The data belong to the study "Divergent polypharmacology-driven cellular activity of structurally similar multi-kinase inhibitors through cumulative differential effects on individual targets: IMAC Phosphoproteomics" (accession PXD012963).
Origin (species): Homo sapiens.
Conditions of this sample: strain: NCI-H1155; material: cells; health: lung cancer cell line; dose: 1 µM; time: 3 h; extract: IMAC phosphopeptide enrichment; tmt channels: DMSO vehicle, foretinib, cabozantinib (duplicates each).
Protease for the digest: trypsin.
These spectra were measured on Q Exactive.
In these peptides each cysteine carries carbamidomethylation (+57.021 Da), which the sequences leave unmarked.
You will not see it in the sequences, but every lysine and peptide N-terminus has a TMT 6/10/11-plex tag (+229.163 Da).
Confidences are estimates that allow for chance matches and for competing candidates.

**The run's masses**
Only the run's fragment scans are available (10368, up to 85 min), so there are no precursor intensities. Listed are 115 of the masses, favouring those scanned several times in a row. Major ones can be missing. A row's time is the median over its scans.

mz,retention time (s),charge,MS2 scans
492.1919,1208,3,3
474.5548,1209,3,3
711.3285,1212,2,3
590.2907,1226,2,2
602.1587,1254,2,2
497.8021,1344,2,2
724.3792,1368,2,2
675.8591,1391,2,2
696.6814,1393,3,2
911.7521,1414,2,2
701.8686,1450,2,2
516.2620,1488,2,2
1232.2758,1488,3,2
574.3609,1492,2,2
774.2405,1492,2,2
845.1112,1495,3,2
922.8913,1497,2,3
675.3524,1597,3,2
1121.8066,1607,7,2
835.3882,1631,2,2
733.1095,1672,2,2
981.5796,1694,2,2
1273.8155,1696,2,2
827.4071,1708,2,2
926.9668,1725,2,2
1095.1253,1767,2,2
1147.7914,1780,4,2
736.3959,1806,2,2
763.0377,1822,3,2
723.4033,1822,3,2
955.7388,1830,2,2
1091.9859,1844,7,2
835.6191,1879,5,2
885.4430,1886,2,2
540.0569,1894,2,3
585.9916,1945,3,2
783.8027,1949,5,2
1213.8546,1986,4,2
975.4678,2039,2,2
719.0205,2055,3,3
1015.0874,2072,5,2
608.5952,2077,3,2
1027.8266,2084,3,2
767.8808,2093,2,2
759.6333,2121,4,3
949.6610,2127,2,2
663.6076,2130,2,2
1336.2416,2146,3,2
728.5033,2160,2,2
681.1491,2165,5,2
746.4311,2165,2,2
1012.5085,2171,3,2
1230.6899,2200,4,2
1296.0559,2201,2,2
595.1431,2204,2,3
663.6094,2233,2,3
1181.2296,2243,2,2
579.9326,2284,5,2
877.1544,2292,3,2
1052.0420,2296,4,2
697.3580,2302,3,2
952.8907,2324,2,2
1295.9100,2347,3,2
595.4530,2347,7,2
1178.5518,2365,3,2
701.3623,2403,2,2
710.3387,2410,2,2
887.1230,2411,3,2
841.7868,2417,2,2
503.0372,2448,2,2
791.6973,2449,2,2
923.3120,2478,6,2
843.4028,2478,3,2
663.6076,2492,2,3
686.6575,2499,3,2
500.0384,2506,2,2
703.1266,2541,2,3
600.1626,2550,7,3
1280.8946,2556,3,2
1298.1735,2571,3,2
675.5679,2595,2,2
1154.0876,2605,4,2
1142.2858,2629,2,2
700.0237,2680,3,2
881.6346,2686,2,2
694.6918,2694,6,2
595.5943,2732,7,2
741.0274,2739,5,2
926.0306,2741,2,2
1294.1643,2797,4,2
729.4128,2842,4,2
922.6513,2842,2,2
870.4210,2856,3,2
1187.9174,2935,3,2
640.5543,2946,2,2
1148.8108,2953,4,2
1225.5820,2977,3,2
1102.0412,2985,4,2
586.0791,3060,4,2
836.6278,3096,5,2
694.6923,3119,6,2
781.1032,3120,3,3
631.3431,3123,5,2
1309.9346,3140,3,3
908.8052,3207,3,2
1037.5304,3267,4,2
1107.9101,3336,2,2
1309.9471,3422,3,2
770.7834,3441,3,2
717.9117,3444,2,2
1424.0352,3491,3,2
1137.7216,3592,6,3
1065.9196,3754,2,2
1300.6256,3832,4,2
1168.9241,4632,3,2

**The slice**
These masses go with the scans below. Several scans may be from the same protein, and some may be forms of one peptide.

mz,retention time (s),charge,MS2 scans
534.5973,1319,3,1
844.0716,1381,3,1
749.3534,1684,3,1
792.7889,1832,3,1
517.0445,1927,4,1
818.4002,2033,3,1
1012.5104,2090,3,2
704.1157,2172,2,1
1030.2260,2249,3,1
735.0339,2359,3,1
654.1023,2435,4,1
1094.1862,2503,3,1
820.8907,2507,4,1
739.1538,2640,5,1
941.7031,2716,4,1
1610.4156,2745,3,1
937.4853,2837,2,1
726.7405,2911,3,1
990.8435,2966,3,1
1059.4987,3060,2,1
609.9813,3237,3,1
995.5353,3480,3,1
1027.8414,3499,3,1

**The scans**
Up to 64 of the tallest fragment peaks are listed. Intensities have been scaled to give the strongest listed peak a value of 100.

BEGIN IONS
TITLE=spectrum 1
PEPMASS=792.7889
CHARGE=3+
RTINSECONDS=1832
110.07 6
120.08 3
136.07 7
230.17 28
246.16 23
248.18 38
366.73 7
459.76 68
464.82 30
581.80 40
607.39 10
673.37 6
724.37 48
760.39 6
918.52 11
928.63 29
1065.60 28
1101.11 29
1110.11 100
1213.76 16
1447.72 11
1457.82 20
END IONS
Identified fragments: 459.76 [y6++], 724.37 [y11++], 581.80 [y8++], 464.82 [b4++], 928.63 [b4+], 230.17 [intact tag], 1065.60 [b13++], 246.16 [y2+], 1457.82 [b9+], 1213.76 [b7+], 1447.72 [y11+], 918.52 [y6+], 607.39 [b7++], 366.73 [y4++], 673.37 [GEKE internal]
Best match: LKLDGLDEDGEKEAR with an M+1 precursor
ID confidence: 85%
Other contenders: other - 15%
Source protein: Alpha-2-macroglobulin receptor-associated protein (LRPAP1, P30533)

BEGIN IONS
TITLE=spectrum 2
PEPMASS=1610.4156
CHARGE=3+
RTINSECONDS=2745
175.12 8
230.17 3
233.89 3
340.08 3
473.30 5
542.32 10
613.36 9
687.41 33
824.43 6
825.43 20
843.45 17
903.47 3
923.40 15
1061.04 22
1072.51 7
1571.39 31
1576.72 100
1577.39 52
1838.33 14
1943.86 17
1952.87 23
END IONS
Identified fragments: 687.41 [y6+], 1952.87 [y33++], 1061.04 [y17++], 825.43 [b6-H3PO4+], 923.40 [b6+], 542.32 [b3-H3PO4+], 613.36 [b4-H3PO4+], 175.12 [y1+], 824.43 [y12++], 473.30 [b2+], 903.47 [y8+], 230.17 [intact tag]
Best match: SRS(+79.97)APDGGDEENQEQLQDQIAEGSSIEEEEKTDNATLLR with an M+2 precursor
ID confidence: 25%
Other contenders: SRSAPDGGDEENQEQLQDQIAEGS(+79.97)SIEEEEKTDNATLLR with an M+2 precursor - 10%; SRSAPDGGDEENQEQLQDQIAEGSS(+79.97)IEEEEKTDNATLLR with an M+2 precursor - 10%; SRSAPDGGDEEN(+0.98)QEQLQDQIAEGS(+79.97)SIEEEEKTDNATLLR with an M+1 precursor - 5%; other - 50%
Source protein: WD repeat and FYVE domain-containing protein 3 (WDFY3, Q8IZQ1), if the peptide is right

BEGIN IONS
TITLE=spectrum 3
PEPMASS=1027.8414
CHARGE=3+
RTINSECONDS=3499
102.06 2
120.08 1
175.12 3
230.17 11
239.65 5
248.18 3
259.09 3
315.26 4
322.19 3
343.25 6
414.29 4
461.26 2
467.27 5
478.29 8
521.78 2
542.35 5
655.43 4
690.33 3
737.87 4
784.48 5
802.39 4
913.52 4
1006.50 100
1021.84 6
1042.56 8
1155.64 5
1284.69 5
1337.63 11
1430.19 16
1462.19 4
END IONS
Identified fragments: 230.17 [intact tag], 1042.56 [b7+], 478.29 [y3+], 343.25 [b1+], 1021.84 [p-NH3+++], 542.35 [b3+], 784.48 [b5+], 1284.69 [b9+], 467.27 [y7++], 239.65 [y3++], 1155.64 [b8+], 913.52 [b6+], 315.26 [a1+], 655.43 [b4+], 414.29 [b2+], 175.12 [y1+], 322.19 [y2+], 690.33 [y5-NH3+], 102.06 [imm E], 461.26 [y3-NH3+], 120.08 [imm F]
Best match: IAQLEEELEEEQSNM(+15.99)ELLNDRFR with an M+1 precursor
ID confidence: 90%
Other contenders: IAQLEEELEEEQSN(+0.98)M(+15.99)ELLNDRFR - 5%
Source protein: Myosin-10 (MYH10, P35580)

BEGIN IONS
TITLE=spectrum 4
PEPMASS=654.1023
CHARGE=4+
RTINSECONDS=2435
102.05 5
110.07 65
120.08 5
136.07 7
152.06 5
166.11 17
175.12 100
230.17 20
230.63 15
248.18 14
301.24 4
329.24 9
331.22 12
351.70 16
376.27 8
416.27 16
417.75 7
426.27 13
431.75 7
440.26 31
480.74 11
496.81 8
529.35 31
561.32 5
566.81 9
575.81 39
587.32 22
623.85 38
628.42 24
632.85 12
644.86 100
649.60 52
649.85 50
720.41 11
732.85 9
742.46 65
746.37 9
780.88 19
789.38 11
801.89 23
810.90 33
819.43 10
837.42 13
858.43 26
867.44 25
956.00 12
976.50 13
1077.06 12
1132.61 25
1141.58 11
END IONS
Identified fragments: 175.12 [y1+], 110.07 [imm H], 742.46 [b5+], 649.60 [p-NH3++++], 649.85 [p-NH3++++ 13C], 810.90 [y12++], 529.35 [b3+], 440.26 [b6++], 858.43 [y13-H2O++], 867.44 [y13++], 628.42 [b4+], 801.89 [y12-H2O++], 230.17 [intact tag], 166.11 [y2++], 351.70 [y5++], 416.27 [b2+], 230.63 [y3++], 331.22 [y2+], 956.00 [b14++], 1077.06 [b16++], 1141.58 [b17++], 480.74 [y7++], 746.37 [y11++], 329.24 [b1+], 496.81 [b7++], 431.75 [b6-NH3++], 561.32 [b8++], 120.08 [imm F], 102.05 [imm E], 301.24 [a1+]
Best match: VSIVNHLEFLRDEELEERR with an M+1 precursor
ID confidence: 99%
Source protein: E3 ubiquitin-protein ligase HUWE1 (HUWE1, Q7Z6Z7)

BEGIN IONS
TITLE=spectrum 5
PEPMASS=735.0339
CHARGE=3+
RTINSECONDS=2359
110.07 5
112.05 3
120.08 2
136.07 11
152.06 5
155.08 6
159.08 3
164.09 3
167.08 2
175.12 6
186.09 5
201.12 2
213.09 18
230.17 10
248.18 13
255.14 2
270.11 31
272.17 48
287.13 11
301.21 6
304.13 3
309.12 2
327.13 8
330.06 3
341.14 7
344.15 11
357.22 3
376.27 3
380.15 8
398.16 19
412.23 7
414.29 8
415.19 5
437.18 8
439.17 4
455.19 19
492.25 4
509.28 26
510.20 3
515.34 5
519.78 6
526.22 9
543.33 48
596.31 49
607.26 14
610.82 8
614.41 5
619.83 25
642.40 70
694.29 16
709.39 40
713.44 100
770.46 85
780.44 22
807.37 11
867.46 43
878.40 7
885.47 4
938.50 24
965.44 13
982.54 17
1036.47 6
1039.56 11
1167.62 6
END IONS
Identified fragments: 713.44 [b5+], 770.46 [b6+], 642.40 [b4+], 596.31 [y6-H3PO4+], 272.17 [y2+], 543.33 [b3+], 867.46 [y9-H3PO4+], 709.39 [y7-H3PO4+], 270.11 [GPD internal], 509.28 [y5-H3PO4+], 938.50 [y10-H3PO4+], 780.44 [y8-H3PO4+], 398.16 [PDGQ internal], 213.09 [PD internal], 982.54 [b8+], 694.29 [y6+], 607.26 [y5+], 965.44 [y9+], 1039.56 [b9+], 344.15 [GQAS internal], 807.37 [y7+], 287.13 [QAS internal], 230.17 [intact tag], 327.13 [GPDG internal], 414.29 [b2+], 878.40 [y8+], 412.23 [y4-H3PO4+], 341.14 [AGPD internal], 1036.47 [y10+], 155.08 [GP internal], 301.21 [b1+], 175.12 [y1+], 1167.62 [b10+], 515.34 [a3+], 614.41 [a4+], 186.09 [GQ internal], 439.17 [y3+], 304.13 [y5++], 159.08 [AS internal], 510.20 [y4+], 201.12 [IS internal], 255.14 [y2-NH3+]
Best match: ALEVAGPDGQASAISPAS(+79.97)PR
ID confidence: 99%
Source protein: Break repair meiotic recombinase recruitment factor 1 (BRME1, Q0VDD7)

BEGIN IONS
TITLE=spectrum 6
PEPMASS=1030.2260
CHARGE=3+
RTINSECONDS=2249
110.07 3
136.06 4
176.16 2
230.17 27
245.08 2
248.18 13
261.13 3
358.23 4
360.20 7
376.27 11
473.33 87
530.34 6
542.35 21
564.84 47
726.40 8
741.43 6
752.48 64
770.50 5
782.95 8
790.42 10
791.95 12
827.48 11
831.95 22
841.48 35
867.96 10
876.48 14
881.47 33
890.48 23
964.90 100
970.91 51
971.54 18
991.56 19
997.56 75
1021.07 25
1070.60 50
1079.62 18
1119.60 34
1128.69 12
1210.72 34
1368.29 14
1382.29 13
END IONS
Identified fragments: 473.33 [y2+], 752.48 [y5-H3PO4+], 564.84 [b6-H3PO4++], 841.48 [b11-H3PO4++], 1210.72 [y9-H3PO4+], 1119.60 [b15++], 881.47 [b11-H2O++], 1021.07 [b14-H3PO4++], 890.48 [b11++], 542.35 [y3-H3PO4+], 971.54 [b13-H3PO4++], 791.95 [b10-H3PO4++], 1128.69 [b6-H3PO4+], 376.27 [y1+], 790.42 [b9++], 530.34 [b5++], 741.43 [b9-H3PO4++]
Best match: QSTKRS(+79.97)PQQTVPYVVPLS(+79.97)PK with an M+1 precursor
ID confidence: 95%
Source protein: Sex comb on midleg-like protein 2 (SCML2, Q9UQR0)

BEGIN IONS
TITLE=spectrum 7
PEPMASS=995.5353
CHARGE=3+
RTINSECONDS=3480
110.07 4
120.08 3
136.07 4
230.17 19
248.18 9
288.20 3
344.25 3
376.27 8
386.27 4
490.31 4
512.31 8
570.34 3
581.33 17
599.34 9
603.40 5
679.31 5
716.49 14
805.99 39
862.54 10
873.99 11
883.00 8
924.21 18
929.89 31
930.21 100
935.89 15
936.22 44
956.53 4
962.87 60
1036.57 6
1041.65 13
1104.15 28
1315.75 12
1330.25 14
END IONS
Identified fragments: 805.99 [y10++], 1104.15 [y16++], 230.17 [intact tag], 716.49 [y4+], 1041.65 [y7+], 862.54 [y11++], 376.27 [y1+], 512.31 [b3-H3PO4+], 603.40 [y3+], 679.31 [b4-H3PO4+], 490.31 [y2+], 386.27 [b1+], 570.34 [PKD internal]
Best match: RGS(+79.97)S(+79.97)PGSLEIPKDLPDILNK with an M+1 precursor
ID confidence: 50%
Other contenders: RGSS(+79.97)PGS(+79.97)LEIPKDLPDILNK with an M+1 precursor - 35%; RGS(+79.97)SPGS(+79.97)LEIPKDLPDILNK with an M+1 precursor - 15%
Source protein: Ral GTPase-activating protein subunit alpha-1 (RALGAPA1, Q6GYQ0)

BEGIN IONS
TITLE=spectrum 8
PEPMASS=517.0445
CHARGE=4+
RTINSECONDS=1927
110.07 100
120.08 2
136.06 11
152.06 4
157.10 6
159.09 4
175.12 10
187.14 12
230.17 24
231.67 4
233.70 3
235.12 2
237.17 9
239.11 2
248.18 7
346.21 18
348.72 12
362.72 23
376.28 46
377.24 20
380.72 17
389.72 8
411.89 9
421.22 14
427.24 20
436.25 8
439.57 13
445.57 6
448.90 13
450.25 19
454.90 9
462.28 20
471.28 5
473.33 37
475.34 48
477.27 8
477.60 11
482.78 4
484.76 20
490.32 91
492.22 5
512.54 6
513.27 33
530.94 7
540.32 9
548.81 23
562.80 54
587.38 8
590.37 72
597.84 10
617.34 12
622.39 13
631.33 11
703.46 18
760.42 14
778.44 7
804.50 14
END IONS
Identified fragments: 110.07 [imm H], 490.32 [b2+], 590.37 [y3+], 562.80 [b8++], 475.34 [y2+], 376.28 [y1+], 513.27 [b7++], 230.17 [intact tag], 362.72 [b4++], 484.76 [b6++], 462.28 [y6-H2O++], 377.24 [b1+], 427.24 [b5++], 703.46 [y4+], 804.50 [y5+], 421.22 [b9+++], 631.33 [b9++], 597.84 [y9-H2O++], 454.90 [b10+++], 540.32 [y8-H2O++], 587.38 [b3+], 530.94 [b12+++], 512.54 [p-H2O++++], 157.10 [GV internal], 471.28 [y6++], 235.12 [PH internal], 239.11 [HT internal], 120.08 [imm F]
Best match: FIPHEN(+0.98)GVHTIDVK
ID confidence: 99%
Source protein: Isoform 8 of Filamin-B (FLNB, O75369-8) (or a close relative)

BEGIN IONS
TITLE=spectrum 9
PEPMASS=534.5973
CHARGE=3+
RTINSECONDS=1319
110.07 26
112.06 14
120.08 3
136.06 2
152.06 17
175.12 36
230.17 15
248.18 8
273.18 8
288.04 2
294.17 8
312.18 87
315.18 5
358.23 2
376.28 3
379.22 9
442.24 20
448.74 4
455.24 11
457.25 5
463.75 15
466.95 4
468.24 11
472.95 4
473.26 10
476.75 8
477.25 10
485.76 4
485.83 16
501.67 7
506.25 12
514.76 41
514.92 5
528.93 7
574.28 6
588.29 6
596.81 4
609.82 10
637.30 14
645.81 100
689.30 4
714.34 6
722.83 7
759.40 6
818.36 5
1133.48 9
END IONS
Identified fragments: 645.81 [b8++], 312.18 [y2+], 514.76 [b6++], 175.12 [y1+], 110.07 [imm H], 230.17 [intact tag], 637.30 [b8-NH3++], 506.25 [b6-NH3++], 455.24 [b2-H2O+], 473.26 [b2+], 294.17 [y2-H2O+], 528.93 [p-NH3+++], 588.29 [b7++], 714.34 [b9++], 759.40 [b4-NH3+], 574.28 [y4+], 315.18 [b3++], 457.25 [b5++], 448.74 [b5-NH3++], 689.30 [y5+], 120.08 [imm F], 358.23 [b1+]
Best match: QDRFHDFDHR
ID confidence: 99%
Source protein: Scaffold attachment factor B1 (SAFB, Q15424)

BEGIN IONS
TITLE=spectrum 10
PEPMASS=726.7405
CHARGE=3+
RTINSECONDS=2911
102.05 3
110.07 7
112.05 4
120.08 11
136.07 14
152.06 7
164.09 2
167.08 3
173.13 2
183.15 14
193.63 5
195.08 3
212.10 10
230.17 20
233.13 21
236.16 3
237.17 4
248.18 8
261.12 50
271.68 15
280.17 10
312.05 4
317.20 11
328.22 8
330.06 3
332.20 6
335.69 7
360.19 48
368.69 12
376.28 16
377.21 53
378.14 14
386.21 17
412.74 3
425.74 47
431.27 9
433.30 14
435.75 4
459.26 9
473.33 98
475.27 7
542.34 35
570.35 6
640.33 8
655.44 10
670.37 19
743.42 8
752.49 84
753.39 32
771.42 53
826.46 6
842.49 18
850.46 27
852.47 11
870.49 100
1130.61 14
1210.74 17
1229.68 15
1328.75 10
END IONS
Identified fragments: 870.49 [b6+], 473.33 [y2+], 752.49 [y5-H3PO4+], 377.21 [y4++], 771.42 [b5+], 261.12 [PY internal], 360.19 [VPY internal], 425.74 [y5++], 850.46 [y5+], 233.13 [PY-CO internal], 230.17 [intact tag], 670.37 [b4+], 842.49 [a6+], 1210.74 [y9-H3PO4+], 376.28 [y1+], 1229.68 [b9+], 271.68 [y3-H3PO4++], 378.14 [PLS(+79.97) internal], 1130.61 [b8+], 368.69 [y4-NH3++], 317.20 [b1+], 1328.75 [b10+], 655.44 [y4-H3PO4+], 459.26 [VPYV internal], 328.22 [y4-H3PO4++], 640.33 [y3+], 743.42 [a5+], 475.27 [y6++], 237.17 [y2++]
Best match: SPQQTVPYVVPLS(+79.97)PK
ID confidence: 99%
Source protein: Sex comb on midleg-like protein 2 (SCML2, Q9UQR0)

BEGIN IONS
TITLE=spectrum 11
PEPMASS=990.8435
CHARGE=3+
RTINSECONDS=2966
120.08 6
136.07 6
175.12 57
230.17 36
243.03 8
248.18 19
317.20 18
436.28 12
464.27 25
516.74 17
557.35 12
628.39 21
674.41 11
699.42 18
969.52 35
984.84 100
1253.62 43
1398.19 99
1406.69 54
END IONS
Identified fragments: 984.84 [p-NH3+++], 1398.19 [b19++], 175.12 [y1+], 1253.62 [y18++], 230.17 [intact tag], 969.52 [b12++], 464.27 [b2+], 317.20 [b1+], 516.74 [y8++], 436.28 [a2+], 674.41 [b4+], 136.07 [imm Y], 120.08 [imm F]
Best match: SFPLWYEEALKDEEERAQDR with an M+1 precursor
ID confidence: 90%
Source protein: Melanoma-associated antigen 10 (MAGEA10, P43363)

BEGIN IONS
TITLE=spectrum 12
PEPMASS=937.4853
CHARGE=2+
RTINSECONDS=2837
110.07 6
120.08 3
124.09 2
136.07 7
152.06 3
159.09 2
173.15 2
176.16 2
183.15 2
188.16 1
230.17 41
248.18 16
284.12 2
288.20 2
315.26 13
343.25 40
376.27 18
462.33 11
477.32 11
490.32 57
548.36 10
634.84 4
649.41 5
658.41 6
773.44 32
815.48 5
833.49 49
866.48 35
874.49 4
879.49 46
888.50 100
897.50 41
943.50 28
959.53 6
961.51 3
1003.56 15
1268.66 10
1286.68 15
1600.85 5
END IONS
Identified fragments: 888.50 [p-H3PO4++], 490.32 [b2+], 833.49 [y6+], 230.17 [intact tag], 343.25 [b1+], 773.44 [b5+], 943.50 [b7-H3PO4+], 376.27 [y1+], 1003.56 [y8-H3PO4+], 1286.68 [y11-H3PO4+], 315.26 [a1+], 477.32 [y2+], 462.33 [a2+], 548.36 [y3+], 658.41 [b4+], 649.41 [y4+], 815.48 [y6-H2O+], 874.49 [b6+], 120.08 [imm F], 284.12 [PAD internal]
Best match: LFPADTS(+79.97)PSTATK
ID confidence: 95%
Source protein: Zinc finger CCHC domain-containing protein 8 (ZCCHC8, Q6NZY4)

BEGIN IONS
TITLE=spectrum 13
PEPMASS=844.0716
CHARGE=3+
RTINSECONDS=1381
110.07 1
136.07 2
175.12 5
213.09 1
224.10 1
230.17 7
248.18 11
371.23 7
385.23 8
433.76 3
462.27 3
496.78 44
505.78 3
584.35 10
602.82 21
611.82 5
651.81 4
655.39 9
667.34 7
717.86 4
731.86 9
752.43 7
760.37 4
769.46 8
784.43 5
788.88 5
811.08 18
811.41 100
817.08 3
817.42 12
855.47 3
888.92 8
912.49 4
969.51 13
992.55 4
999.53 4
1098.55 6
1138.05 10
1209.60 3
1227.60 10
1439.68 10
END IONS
Identified fragments: 811.41 [p-H3PO4+++ 13C], 496.78 [b8-H3PO4++], 602.82 [b10-H3PO4++], 811.08 [p-H3PO4+++], 969.51 [y11+], 1439.68 [y15+], 584.35 [y6+], 1227.60 [y13+], 731.86 [b12-H3PO4++], 655.39 [y7+], 769.46 [b5+], 888.92 [b16-H3PO4++], 385.23 [b5++], 230.17 [intact tag], 752.43 [b5-NH3+], 667.34 [b11-H3PO4++], 1098.55 [y12+], 784.43 [y8+], 175.12 [y1+], 788.88 [b14-H3PO4++], 992.55 [b8-H3PO4+], 912.49 [y10+], 651.81 [b10++], 760.37 [b13-H3PO4++], 1209.60 [y13-H2O+], 462.27 [b7++], 855.47 [y9+], 433.76 [b6++], 213.09 [PD internal]
Best match: QRSPAPGS(+79.97)PDEEGGAEAPAAGIR with an M+1 precursor
ID confidence: 98%
Source protein: Synemin (SYNM, O15061)

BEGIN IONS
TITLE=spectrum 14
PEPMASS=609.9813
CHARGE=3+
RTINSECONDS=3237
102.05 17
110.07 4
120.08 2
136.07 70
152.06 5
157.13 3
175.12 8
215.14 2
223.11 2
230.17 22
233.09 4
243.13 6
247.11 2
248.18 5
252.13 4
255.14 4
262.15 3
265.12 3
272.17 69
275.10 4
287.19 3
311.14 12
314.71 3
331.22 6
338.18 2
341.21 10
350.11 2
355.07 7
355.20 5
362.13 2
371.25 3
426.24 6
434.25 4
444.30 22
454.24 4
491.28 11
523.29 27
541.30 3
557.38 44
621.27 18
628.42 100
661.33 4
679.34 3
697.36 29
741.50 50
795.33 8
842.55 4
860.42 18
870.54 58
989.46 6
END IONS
Identified fragments: 628.42 [b4+], 136.07 [imm Y], 272.17 [y2+], 870.54 [b6+], 741.50 [b5+], 557.38 [b3+], 697.36 [y7-H3PO4+], 523.29 [y5-H3PO4+], 444.30 [b2+], 230.17 [intact tag], 621.27 [y5+], 860.42 [y8-H3PO4+], 102.05 [imm E], 311.14 [y5++], 795.33 [y7+], 175.12 [y1+], 331.22 [b1+], 243.13 [LE internal], 426.24 [y4-H3PO4+], 989.46 [y9-H3PO4+], 355.20 [y3-H3PO4+], 842.55 [a6+], 255.14 [y2-NH3+], 262.15 [y5-H3PO4++], 350.11 [PAT(+79.97) internal], 215.14 [LE-CO internal]
Best match: TILALEYSSPAT(+79.97)PR
ID confidence: 99%
Source protein: XK-related protein 7 (XKR7, Q5GH72)

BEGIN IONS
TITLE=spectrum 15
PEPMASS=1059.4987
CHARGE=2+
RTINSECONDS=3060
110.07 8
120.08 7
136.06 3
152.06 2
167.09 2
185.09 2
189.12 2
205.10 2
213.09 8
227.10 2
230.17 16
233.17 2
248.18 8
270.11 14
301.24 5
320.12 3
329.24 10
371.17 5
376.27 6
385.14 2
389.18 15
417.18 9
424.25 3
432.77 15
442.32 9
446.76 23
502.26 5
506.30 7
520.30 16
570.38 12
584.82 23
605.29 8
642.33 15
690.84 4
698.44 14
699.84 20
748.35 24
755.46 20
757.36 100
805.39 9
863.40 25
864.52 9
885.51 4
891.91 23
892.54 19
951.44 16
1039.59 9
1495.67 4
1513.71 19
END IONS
Identified fragments: 757.36 [b11++], 863.40 [b13++], 748.35 [b11-H2O++], 584.82 [b8++], 891.91 [b14++], 699.84 [b10++], 755.46 [b5+], 1513.71 [b11+], 230.17 [intact tag], 642.33 [b9++], 698.44 [b4+], 270.11 [PDG internal], 570.38 [b3+], 329.24 [b1+], 1039.59 [b7+], 442.32 [b2+], 417.18 [PDGF internal], 110.07 [imm H], 605.29 [y6+], 213.09 [DP internal], 120.08 [imm F], 301.24 [a1+], 690.84 [b10-H2O++], 320.12 [DGF internal], 385.14 [DPDG internal], 185.09 [DP-CO internal], 189.12 [y2+], 205.10 [GF internal]
Best match: VLQQGHFEDDDPDGFLG
ID confidence: 99%
Source protein: Sterile alpha motif domain-containing protein 1 (SAMD1, Q6SPF0)

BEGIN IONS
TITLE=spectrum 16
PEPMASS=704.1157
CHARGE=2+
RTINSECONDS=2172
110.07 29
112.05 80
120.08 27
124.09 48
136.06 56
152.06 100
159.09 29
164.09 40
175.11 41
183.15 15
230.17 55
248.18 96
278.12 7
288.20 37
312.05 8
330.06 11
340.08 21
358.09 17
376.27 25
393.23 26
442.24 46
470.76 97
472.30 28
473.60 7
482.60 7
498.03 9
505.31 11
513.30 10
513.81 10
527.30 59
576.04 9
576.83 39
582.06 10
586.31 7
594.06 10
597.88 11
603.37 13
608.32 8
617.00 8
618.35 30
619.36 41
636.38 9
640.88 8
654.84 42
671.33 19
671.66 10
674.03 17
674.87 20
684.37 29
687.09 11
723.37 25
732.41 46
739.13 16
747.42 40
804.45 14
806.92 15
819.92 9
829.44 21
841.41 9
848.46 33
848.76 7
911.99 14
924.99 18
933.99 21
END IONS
Identified fragments: no assignments
Best match: not identified

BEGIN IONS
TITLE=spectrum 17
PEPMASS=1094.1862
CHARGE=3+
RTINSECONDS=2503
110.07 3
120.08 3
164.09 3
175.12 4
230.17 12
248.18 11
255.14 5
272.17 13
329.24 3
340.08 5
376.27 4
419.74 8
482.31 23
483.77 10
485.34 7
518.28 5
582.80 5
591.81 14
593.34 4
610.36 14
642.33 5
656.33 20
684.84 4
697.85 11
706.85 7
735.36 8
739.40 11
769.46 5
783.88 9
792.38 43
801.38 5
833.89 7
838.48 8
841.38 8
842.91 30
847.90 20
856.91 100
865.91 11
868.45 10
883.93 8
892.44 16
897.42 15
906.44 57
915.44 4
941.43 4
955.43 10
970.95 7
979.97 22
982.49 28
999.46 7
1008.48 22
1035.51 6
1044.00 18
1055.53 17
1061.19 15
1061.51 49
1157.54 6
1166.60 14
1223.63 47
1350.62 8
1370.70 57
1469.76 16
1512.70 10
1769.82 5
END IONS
Identified fragments: 856.91 [b13-H3PO4++], 906.44 [b14-H3PO4++], 1370.70 [y12+], 1223.63 [y11+], 792.38 [b12-H3PO4++], 982.49 [y8+], 482.31 [y4+], 979.97 [b15-H3PO4++], 1008.48 [b16-H3PO4++], 656.33 [b9-H3PO4++], 1044.00 [b17-H3PO4++], 1469.76 [y13+], 1061.19 [p-H3PO4+++], 591.81 [b8-H3PO4++], 610.36 [y5+], 1166.60 [y10+], 272.17 [y2+], 230.17 [intact tag], 739.40 [y6+], 955.43 [b14++], 483.77 [b6-H3PO4++], 868.45 [y7+], 841.38 [b12++], 419.74 [b5-H3PO4++], 735.36 [b11-H3PO4++], 838.48 [b5-H3PO4+], 706.85 [b10-H3PO4++], 485.34 [b2+], 255.14 [y2-NH3+], 769.46 [b4+], 175.12 [y1+], 593.34 [y5-NH3+], 329.24 [b1+], 120.08 [imm F], 110.07 [imm H]
Best match: VRHFS(+79.97)QSEETGNEVFGALNEEQPLPR with an M+1 precursor
ID confidence: 99%
Source protein: Ral GTPase-activating protein subunit alpha-1 (RALGAPA1, Q6GYQ0)

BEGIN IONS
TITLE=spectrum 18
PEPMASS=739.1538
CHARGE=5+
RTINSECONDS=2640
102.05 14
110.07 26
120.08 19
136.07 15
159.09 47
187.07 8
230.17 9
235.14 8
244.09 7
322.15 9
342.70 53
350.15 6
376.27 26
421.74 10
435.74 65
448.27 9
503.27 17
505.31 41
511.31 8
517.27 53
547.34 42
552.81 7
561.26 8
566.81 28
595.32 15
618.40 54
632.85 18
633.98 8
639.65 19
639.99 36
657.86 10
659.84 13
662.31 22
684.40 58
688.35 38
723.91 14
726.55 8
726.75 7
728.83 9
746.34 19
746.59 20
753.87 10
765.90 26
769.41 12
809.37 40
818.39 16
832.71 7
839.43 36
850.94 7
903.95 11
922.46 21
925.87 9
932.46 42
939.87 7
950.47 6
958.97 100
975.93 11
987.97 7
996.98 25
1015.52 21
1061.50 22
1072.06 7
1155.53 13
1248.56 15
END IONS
Identified fragments: 435.74 [b5++], 684.40 [b4+], 618.40 [y3+], 342.70 [b4++], 517.27 [b6++], 159.09 [imm W], 547.34 [b3+], 505.31 [y2+], 688.35 [b10++], 566.81 [b7++], 110.07 [imm H], 376.27 [y1+], 120.08 [imm F], 818.39 [b12++], 136.07 [imm Y], 595.32 [b8++], 102.05 [imm E], 659.84 [b9++], 753.87 [b11++], 448.27 [b2+], 322.15 [WY-CO internal], 230.17 [intact tag], 187.07 [GE internal], 244.09 [GEG internal], 350.15 [WY internal]
Best match: AFVHWYVGEGMEEGEFSEAREDM(+15.99)AALEK
ID confidence: 99%
Source protein: Tubulin alpha-1A chain (TUBA1A, Q71U36) (or a close relative)

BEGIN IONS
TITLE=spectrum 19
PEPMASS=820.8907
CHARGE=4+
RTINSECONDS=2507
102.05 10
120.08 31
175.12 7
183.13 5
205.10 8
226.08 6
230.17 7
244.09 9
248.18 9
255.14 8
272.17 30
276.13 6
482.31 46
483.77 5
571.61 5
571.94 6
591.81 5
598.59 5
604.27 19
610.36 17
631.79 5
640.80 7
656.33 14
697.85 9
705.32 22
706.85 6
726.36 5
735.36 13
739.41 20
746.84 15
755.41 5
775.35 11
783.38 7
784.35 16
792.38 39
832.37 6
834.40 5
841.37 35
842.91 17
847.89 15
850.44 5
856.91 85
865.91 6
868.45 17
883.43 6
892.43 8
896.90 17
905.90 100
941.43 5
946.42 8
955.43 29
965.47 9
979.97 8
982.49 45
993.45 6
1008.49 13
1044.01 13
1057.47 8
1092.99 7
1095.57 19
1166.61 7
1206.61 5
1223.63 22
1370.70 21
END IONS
Identified fragments: 905.90 [b13++], 856.91 [b13-H3PO4++], 482.31 [y4+], 982.49 [y8+], 792.38 [b12-H3PO4++], 841.37 [b12++], 120.08 [imm F], 272.17 [y2+], 955.43 [b14++], 1223.63 [y11+], 705.32 [b9++], 1370.70 [y12+], 739.41 [y6+], 1095.57 [y9+], 604.27 [b13+++], 896.90 [b13-H2O++], 610.36 [y5+], 868.45 [y7+], 784.35 [b11++], 746.84 [b10-H2O++], 656.33 [b9-H3PO4++], 1008.49 [b16-H3PO4++], 1044.01 [b17-H3PO4++], 735.36 [b11-H3PO4++], 775.35 [b11-H2O++], 102.05 [imm E], 965.47 [y8-NH3+], 244.09 [NE internal], 205.10 [FG internal], 255.14 [y2-NH3+], 946.42 [b14-H2O++], 1057.47 [b16++], 979.97 [b15-H3PO4++], 230.17 [intact tag], 175.12 [y1+], 640.80 [b8++], 1092.99 [b17++], 1166.61 [y10+], 276.13 [FGA internal], 832.37 [b12-H2O++], 706.85 [b10-H3PO4++], 226.08 [NE-H2O internal], 1206.61 [y11-NH3+], 483.77 [b6-H3PO4++], 591.81 [b8-H3PO4++], 631.79 [b8-H2O++], 850.44 [y7-H2O+]
Best match: VRHFS(+79.97)QSEETGNEVFGALNEEQPLPR with an M+1 precursor
ID confidence: 95%
Source protein: Ral GTPase-activating protein subunit alpha-1 (RALGAPA1, Q6GYQ0)

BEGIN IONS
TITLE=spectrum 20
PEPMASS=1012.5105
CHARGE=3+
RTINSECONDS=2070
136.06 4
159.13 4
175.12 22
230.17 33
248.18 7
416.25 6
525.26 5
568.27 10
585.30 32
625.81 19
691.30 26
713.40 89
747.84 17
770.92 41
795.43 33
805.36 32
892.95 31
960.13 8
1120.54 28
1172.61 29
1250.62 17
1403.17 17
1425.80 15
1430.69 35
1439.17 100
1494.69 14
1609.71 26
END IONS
Identified fragments: 713.40 [y10++], 770.92 [y11++], 1430.69 [b18++], 795.43 [y7+], 230.17 [intact tag], 805.36 [b9++], 585.30 [y5+], 892.95 [y13++], 1172.61 [y16++], 1120.54 [b12++], 1609.71 [b9+], 691.30 [b3+], 175.12 [y1+], 625.81 [b6++], 1250.62 [b6+], 747.84 [b8++], 1425.80 [y10+], 1494.69 [b8+], 568.27 [y5-NH3+], 416.25 [b1+]
Best match: WCDKSDEDDWSKPLPPSER with an M+1 precursor
ID confidence: 90%
Source protein: ATP-dependent RNA helicase DDX3X (DDX3X, O00571)

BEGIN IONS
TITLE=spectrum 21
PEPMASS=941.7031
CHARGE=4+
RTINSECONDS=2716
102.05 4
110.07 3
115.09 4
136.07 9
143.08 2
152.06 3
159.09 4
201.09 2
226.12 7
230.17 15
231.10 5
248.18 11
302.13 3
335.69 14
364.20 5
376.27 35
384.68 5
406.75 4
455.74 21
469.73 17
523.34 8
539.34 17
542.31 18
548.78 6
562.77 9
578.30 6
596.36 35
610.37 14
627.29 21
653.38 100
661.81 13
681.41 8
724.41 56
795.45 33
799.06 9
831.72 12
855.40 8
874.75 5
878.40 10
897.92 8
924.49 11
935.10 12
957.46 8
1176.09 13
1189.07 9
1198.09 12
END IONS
Identified fragments: 653.38 [y4+], 724.41 [y5+], 596.36 [y3+], 376.27 [y1+], 795.45 [y6+], 627.29 [b8++], 539.34 [y2+], 469.73 [b6++], 230.17 [intact tag], 335.69 [b4-H3PO4++], 661.81 [b9-H2O++], 1198.09 [b19-H3PO4++], 831.72 [b19+++], 924.49 [y7+], 136.07 [imm Y], 562.77 [b7++], 855.40 [b20+++], 897.92 [b13++], 578.30 [b8-H3PO4++], 364.20 [b5-H3PO4++], 384.68 [b4++], 231.10 [TE internal], 115.09 [AA-CO internal], 102.05 [imm E], 302.13 [TEA internal], 201.09 [AE internal], 143.08 [AA internal]
Best match: T(+79.97)RNSGIWESPELDRNLAEDASSTEAAGGYK with an M+1 precursor
ID confidence: 65%
Other contenders: TRNS(+79.97)GIWESPELDRNLAEDASSTEAAGGYK with an M+1 precursor - 30%
Source protein: Rho guanine nucleotide exchange factor 11 (ARHGEF11, O15085)

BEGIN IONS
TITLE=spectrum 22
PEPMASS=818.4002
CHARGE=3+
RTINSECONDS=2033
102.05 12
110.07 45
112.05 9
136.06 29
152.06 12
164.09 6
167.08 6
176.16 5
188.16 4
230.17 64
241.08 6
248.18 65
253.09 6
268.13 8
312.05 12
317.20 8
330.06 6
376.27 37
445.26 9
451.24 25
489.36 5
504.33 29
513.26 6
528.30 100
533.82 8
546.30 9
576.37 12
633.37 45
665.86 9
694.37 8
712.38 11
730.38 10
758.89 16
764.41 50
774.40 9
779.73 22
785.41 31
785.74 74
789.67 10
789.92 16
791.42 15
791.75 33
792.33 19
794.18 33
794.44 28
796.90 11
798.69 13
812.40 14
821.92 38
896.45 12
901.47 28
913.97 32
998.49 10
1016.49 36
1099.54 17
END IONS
Identified fragments: 528.30 [b3-H2O+], 230.17 [intact tag], 764.41 [y4+], 110.07 [imm H], 633.37 [y3+], 376.27 [y1+], 1016.49 [y6+], 504.33 [y2+], 901.47 [y5+], 451.24 [y5++], 102.05 [imm E], 712.38 [b5-H2O+], 730.38 [b5+], 998.49 [y6-H2O+], 445.26 [b2+], 546.30 [b3+], 317.20 [b1+]
Best match: SQTPSPS(+79.97)TLNIDHMEQK with an M+2 precursor
ID confidence: 45%
Other contenders: SQTPS(+79.97)PSTLNIDHMEQK with an M+2 precursor - 20%; SQTPSPST(+79.97)LNIDHMEQK with an M+2 precursor - 10%; SQT(+79.97)PSPSTLNIDHMEQK with an M+2 precursor - 10%
Source protein: Ral GTPase-activating protein subunit alpha-1 (RALGAPA1, Q6GYQ0)

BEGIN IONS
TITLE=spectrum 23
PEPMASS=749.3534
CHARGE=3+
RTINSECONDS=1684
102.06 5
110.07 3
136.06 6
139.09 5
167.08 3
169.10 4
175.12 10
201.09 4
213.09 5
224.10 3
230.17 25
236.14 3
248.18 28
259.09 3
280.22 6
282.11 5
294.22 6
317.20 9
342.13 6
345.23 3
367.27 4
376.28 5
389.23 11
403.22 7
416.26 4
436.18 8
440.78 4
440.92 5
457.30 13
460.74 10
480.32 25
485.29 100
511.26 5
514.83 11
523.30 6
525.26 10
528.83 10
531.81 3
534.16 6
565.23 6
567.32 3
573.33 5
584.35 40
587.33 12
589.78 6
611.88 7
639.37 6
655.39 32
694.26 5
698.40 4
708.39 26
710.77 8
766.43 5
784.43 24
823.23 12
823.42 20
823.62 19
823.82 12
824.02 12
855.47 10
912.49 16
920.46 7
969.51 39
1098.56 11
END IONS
Identified fragments: 485.29 [b3+], 584.35 [y6+], 969.51 [y11+], 655.39 [y7+], 708.39 [b6-H3PO4+], 230.17 [intact tag], 784.43 [y8+], 912.49 [y10+], 457.30 [a3+], 1098.56 [y12+], 855.47 [y9+], 175.12 [y1+], 317.20 [b1+], 920.46 [b8-H3PO4+], 534.16 [PGS(+79.97)PD internal], 342.13 [PDE internal], 639.37 [b5+], 213.09 [PD internal], 102.06 [imm E], 766.43 [y8-H2O+], 201.09 [AE internal], 169.10 [PA internal], 416.26 [y4+], 345.23 [y3+], 567.32 [y6-NH3+], 259.09 [EE internal]
Best match: SPAPGS(+79.97)PDEEGGAEAPAAGIR with an M+1 precursor
ID confidence: 99%
Source protein: Synemin (SYNM, O15061)

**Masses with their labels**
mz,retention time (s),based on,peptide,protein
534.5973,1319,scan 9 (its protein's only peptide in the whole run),QDRFHDFDHR,SAFB (rests on one peptide)
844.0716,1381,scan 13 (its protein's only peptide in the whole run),QRSPAPGS(+79.97)PDEEGGAEAPAAGIR with an M+1 precursor,SYNM (rests on one peptide)
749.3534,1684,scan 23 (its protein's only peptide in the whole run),SPAPGS(+79.97)PDEEGGAEAPAAGIR with an M+1 precursor,SYNM (rests on one peptide)
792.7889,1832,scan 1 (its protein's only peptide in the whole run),LKLDGLDEDGEKEAR with an M+1 precursor,LRPAP1 (rests on one peptide)
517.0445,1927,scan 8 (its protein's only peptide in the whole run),FIPHEN(+0.98)GVHTIDVK,FLNB (or a close relative) (rests on one peptide)
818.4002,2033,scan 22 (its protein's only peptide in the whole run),SQTPSPS(+79.97)TLNIDHMEQK with an M+2 precursor (site uncertain),RALGAPA1 (rests on one peptide)
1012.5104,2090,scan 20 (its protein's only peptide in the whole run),WCDKSDEDDWSKPLPPSER with an M+1 precursor,DDX3X (rests on one peptide)
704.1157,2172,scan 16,unlabelled,-
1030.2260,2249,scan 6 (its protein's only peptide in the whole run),QSTKRS(+79.97)PQQTVPYVVPLS(+79.97)PK with an M+1 precursor,SCML2 (rests on one peptide)
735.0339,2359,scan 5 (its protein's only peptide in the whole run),ALEVAGPDGQASAISPAS(+79.97)PR,BRME1 (rests on one peptide)
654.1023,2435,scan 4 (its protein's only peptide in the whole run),VSIVNHLEFLRDEELEERR with an M+1 precursor,HUWE1 (rests on one peptide)
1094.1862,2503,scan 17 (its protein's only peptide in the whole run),VRHFS(+79.97)QSEETGNEVFGALNEEQPLPR with an M+1 precursor,RALGAPA1 (rests on one peptide)
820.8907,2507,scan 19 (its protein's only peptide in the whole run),VRHFS(+79.97)QSEETGNEVFGALNEEQPLPR with an M+1 precursor,RALGAPA1 (rests on one peptide)
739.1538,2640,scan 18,AFVHWYVGEGMEEGEFSEAREDM(+15.99)AALEK,TUBA1A (or a close relative)
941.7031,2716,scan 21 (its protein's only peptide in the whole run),T(+79.97)RNSGIWESPELDRNLAEDASSTEAAGGYK with an M+1 precursor (site uncertain),ARHGEF11 (rests on one peptide)
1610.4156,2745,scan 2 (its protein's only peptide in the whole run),SRS(+79.97)APDGGDEENQEQLQDQIAEGSSIEEEEKTDNATLLR with an M+2 precursor (only a guess),"WDFY3, if the peptide is right (rests on one peptide)"
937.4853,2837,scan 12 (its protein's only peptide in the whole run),LFPADTS(+79.97)PSTATK,ZCCHC8 (rests on one peptide)
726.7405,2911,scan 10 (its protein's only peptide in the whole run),SPQQTVPYVVPLS(+79.97)PK,SCML2 (rests on one peptide)
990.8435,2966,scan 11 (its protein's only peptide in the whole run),SFPLWYEEALKDEEERAQDR with an M+1 precursor,MAGEA10 (rests on one peptide)
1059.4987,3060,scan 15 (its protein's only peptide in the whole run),VLQQGHFEDDDPDGFLG,SAMD1 (rests on one peptide)
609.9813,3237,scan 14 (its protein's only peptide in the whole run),TILALEYSSPAT(+79.97)PR,XKR7 (rests on one peptide)
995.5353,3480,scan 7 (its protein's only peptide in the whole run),RGS(+79.97)S(+79.97)PGSLEIPKDLPDILNK with an M+1 precursor (site uncertain),RALGAPA1 (rests on one peptide)
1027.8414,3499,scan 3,IAQLEEELEEEQSNM(+15.99)ELLNDRFR with an M+1 precursor,MYH10

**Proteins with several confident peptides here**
- Scans 6 and 10: 2 peptides of Sex comb on midleg-like protein 2 (SCML2, Q9UQR0). These scans cover residues 494-513 of its 700 residues.
- Scans 7, 17, 19 and 22: 3 peptides of Ral GTPase-activating protein subunit alpha-1 (RALGAPA1, Q6GYQ0). These scans cover residues 769-794, 858-877 and 1000-1016 of its 2036 residues.
- Scans 13 and 23: 2 peptides of Synemin (SYNM, O15061). These scans cover residues 1042-1064 of its 1565 residues.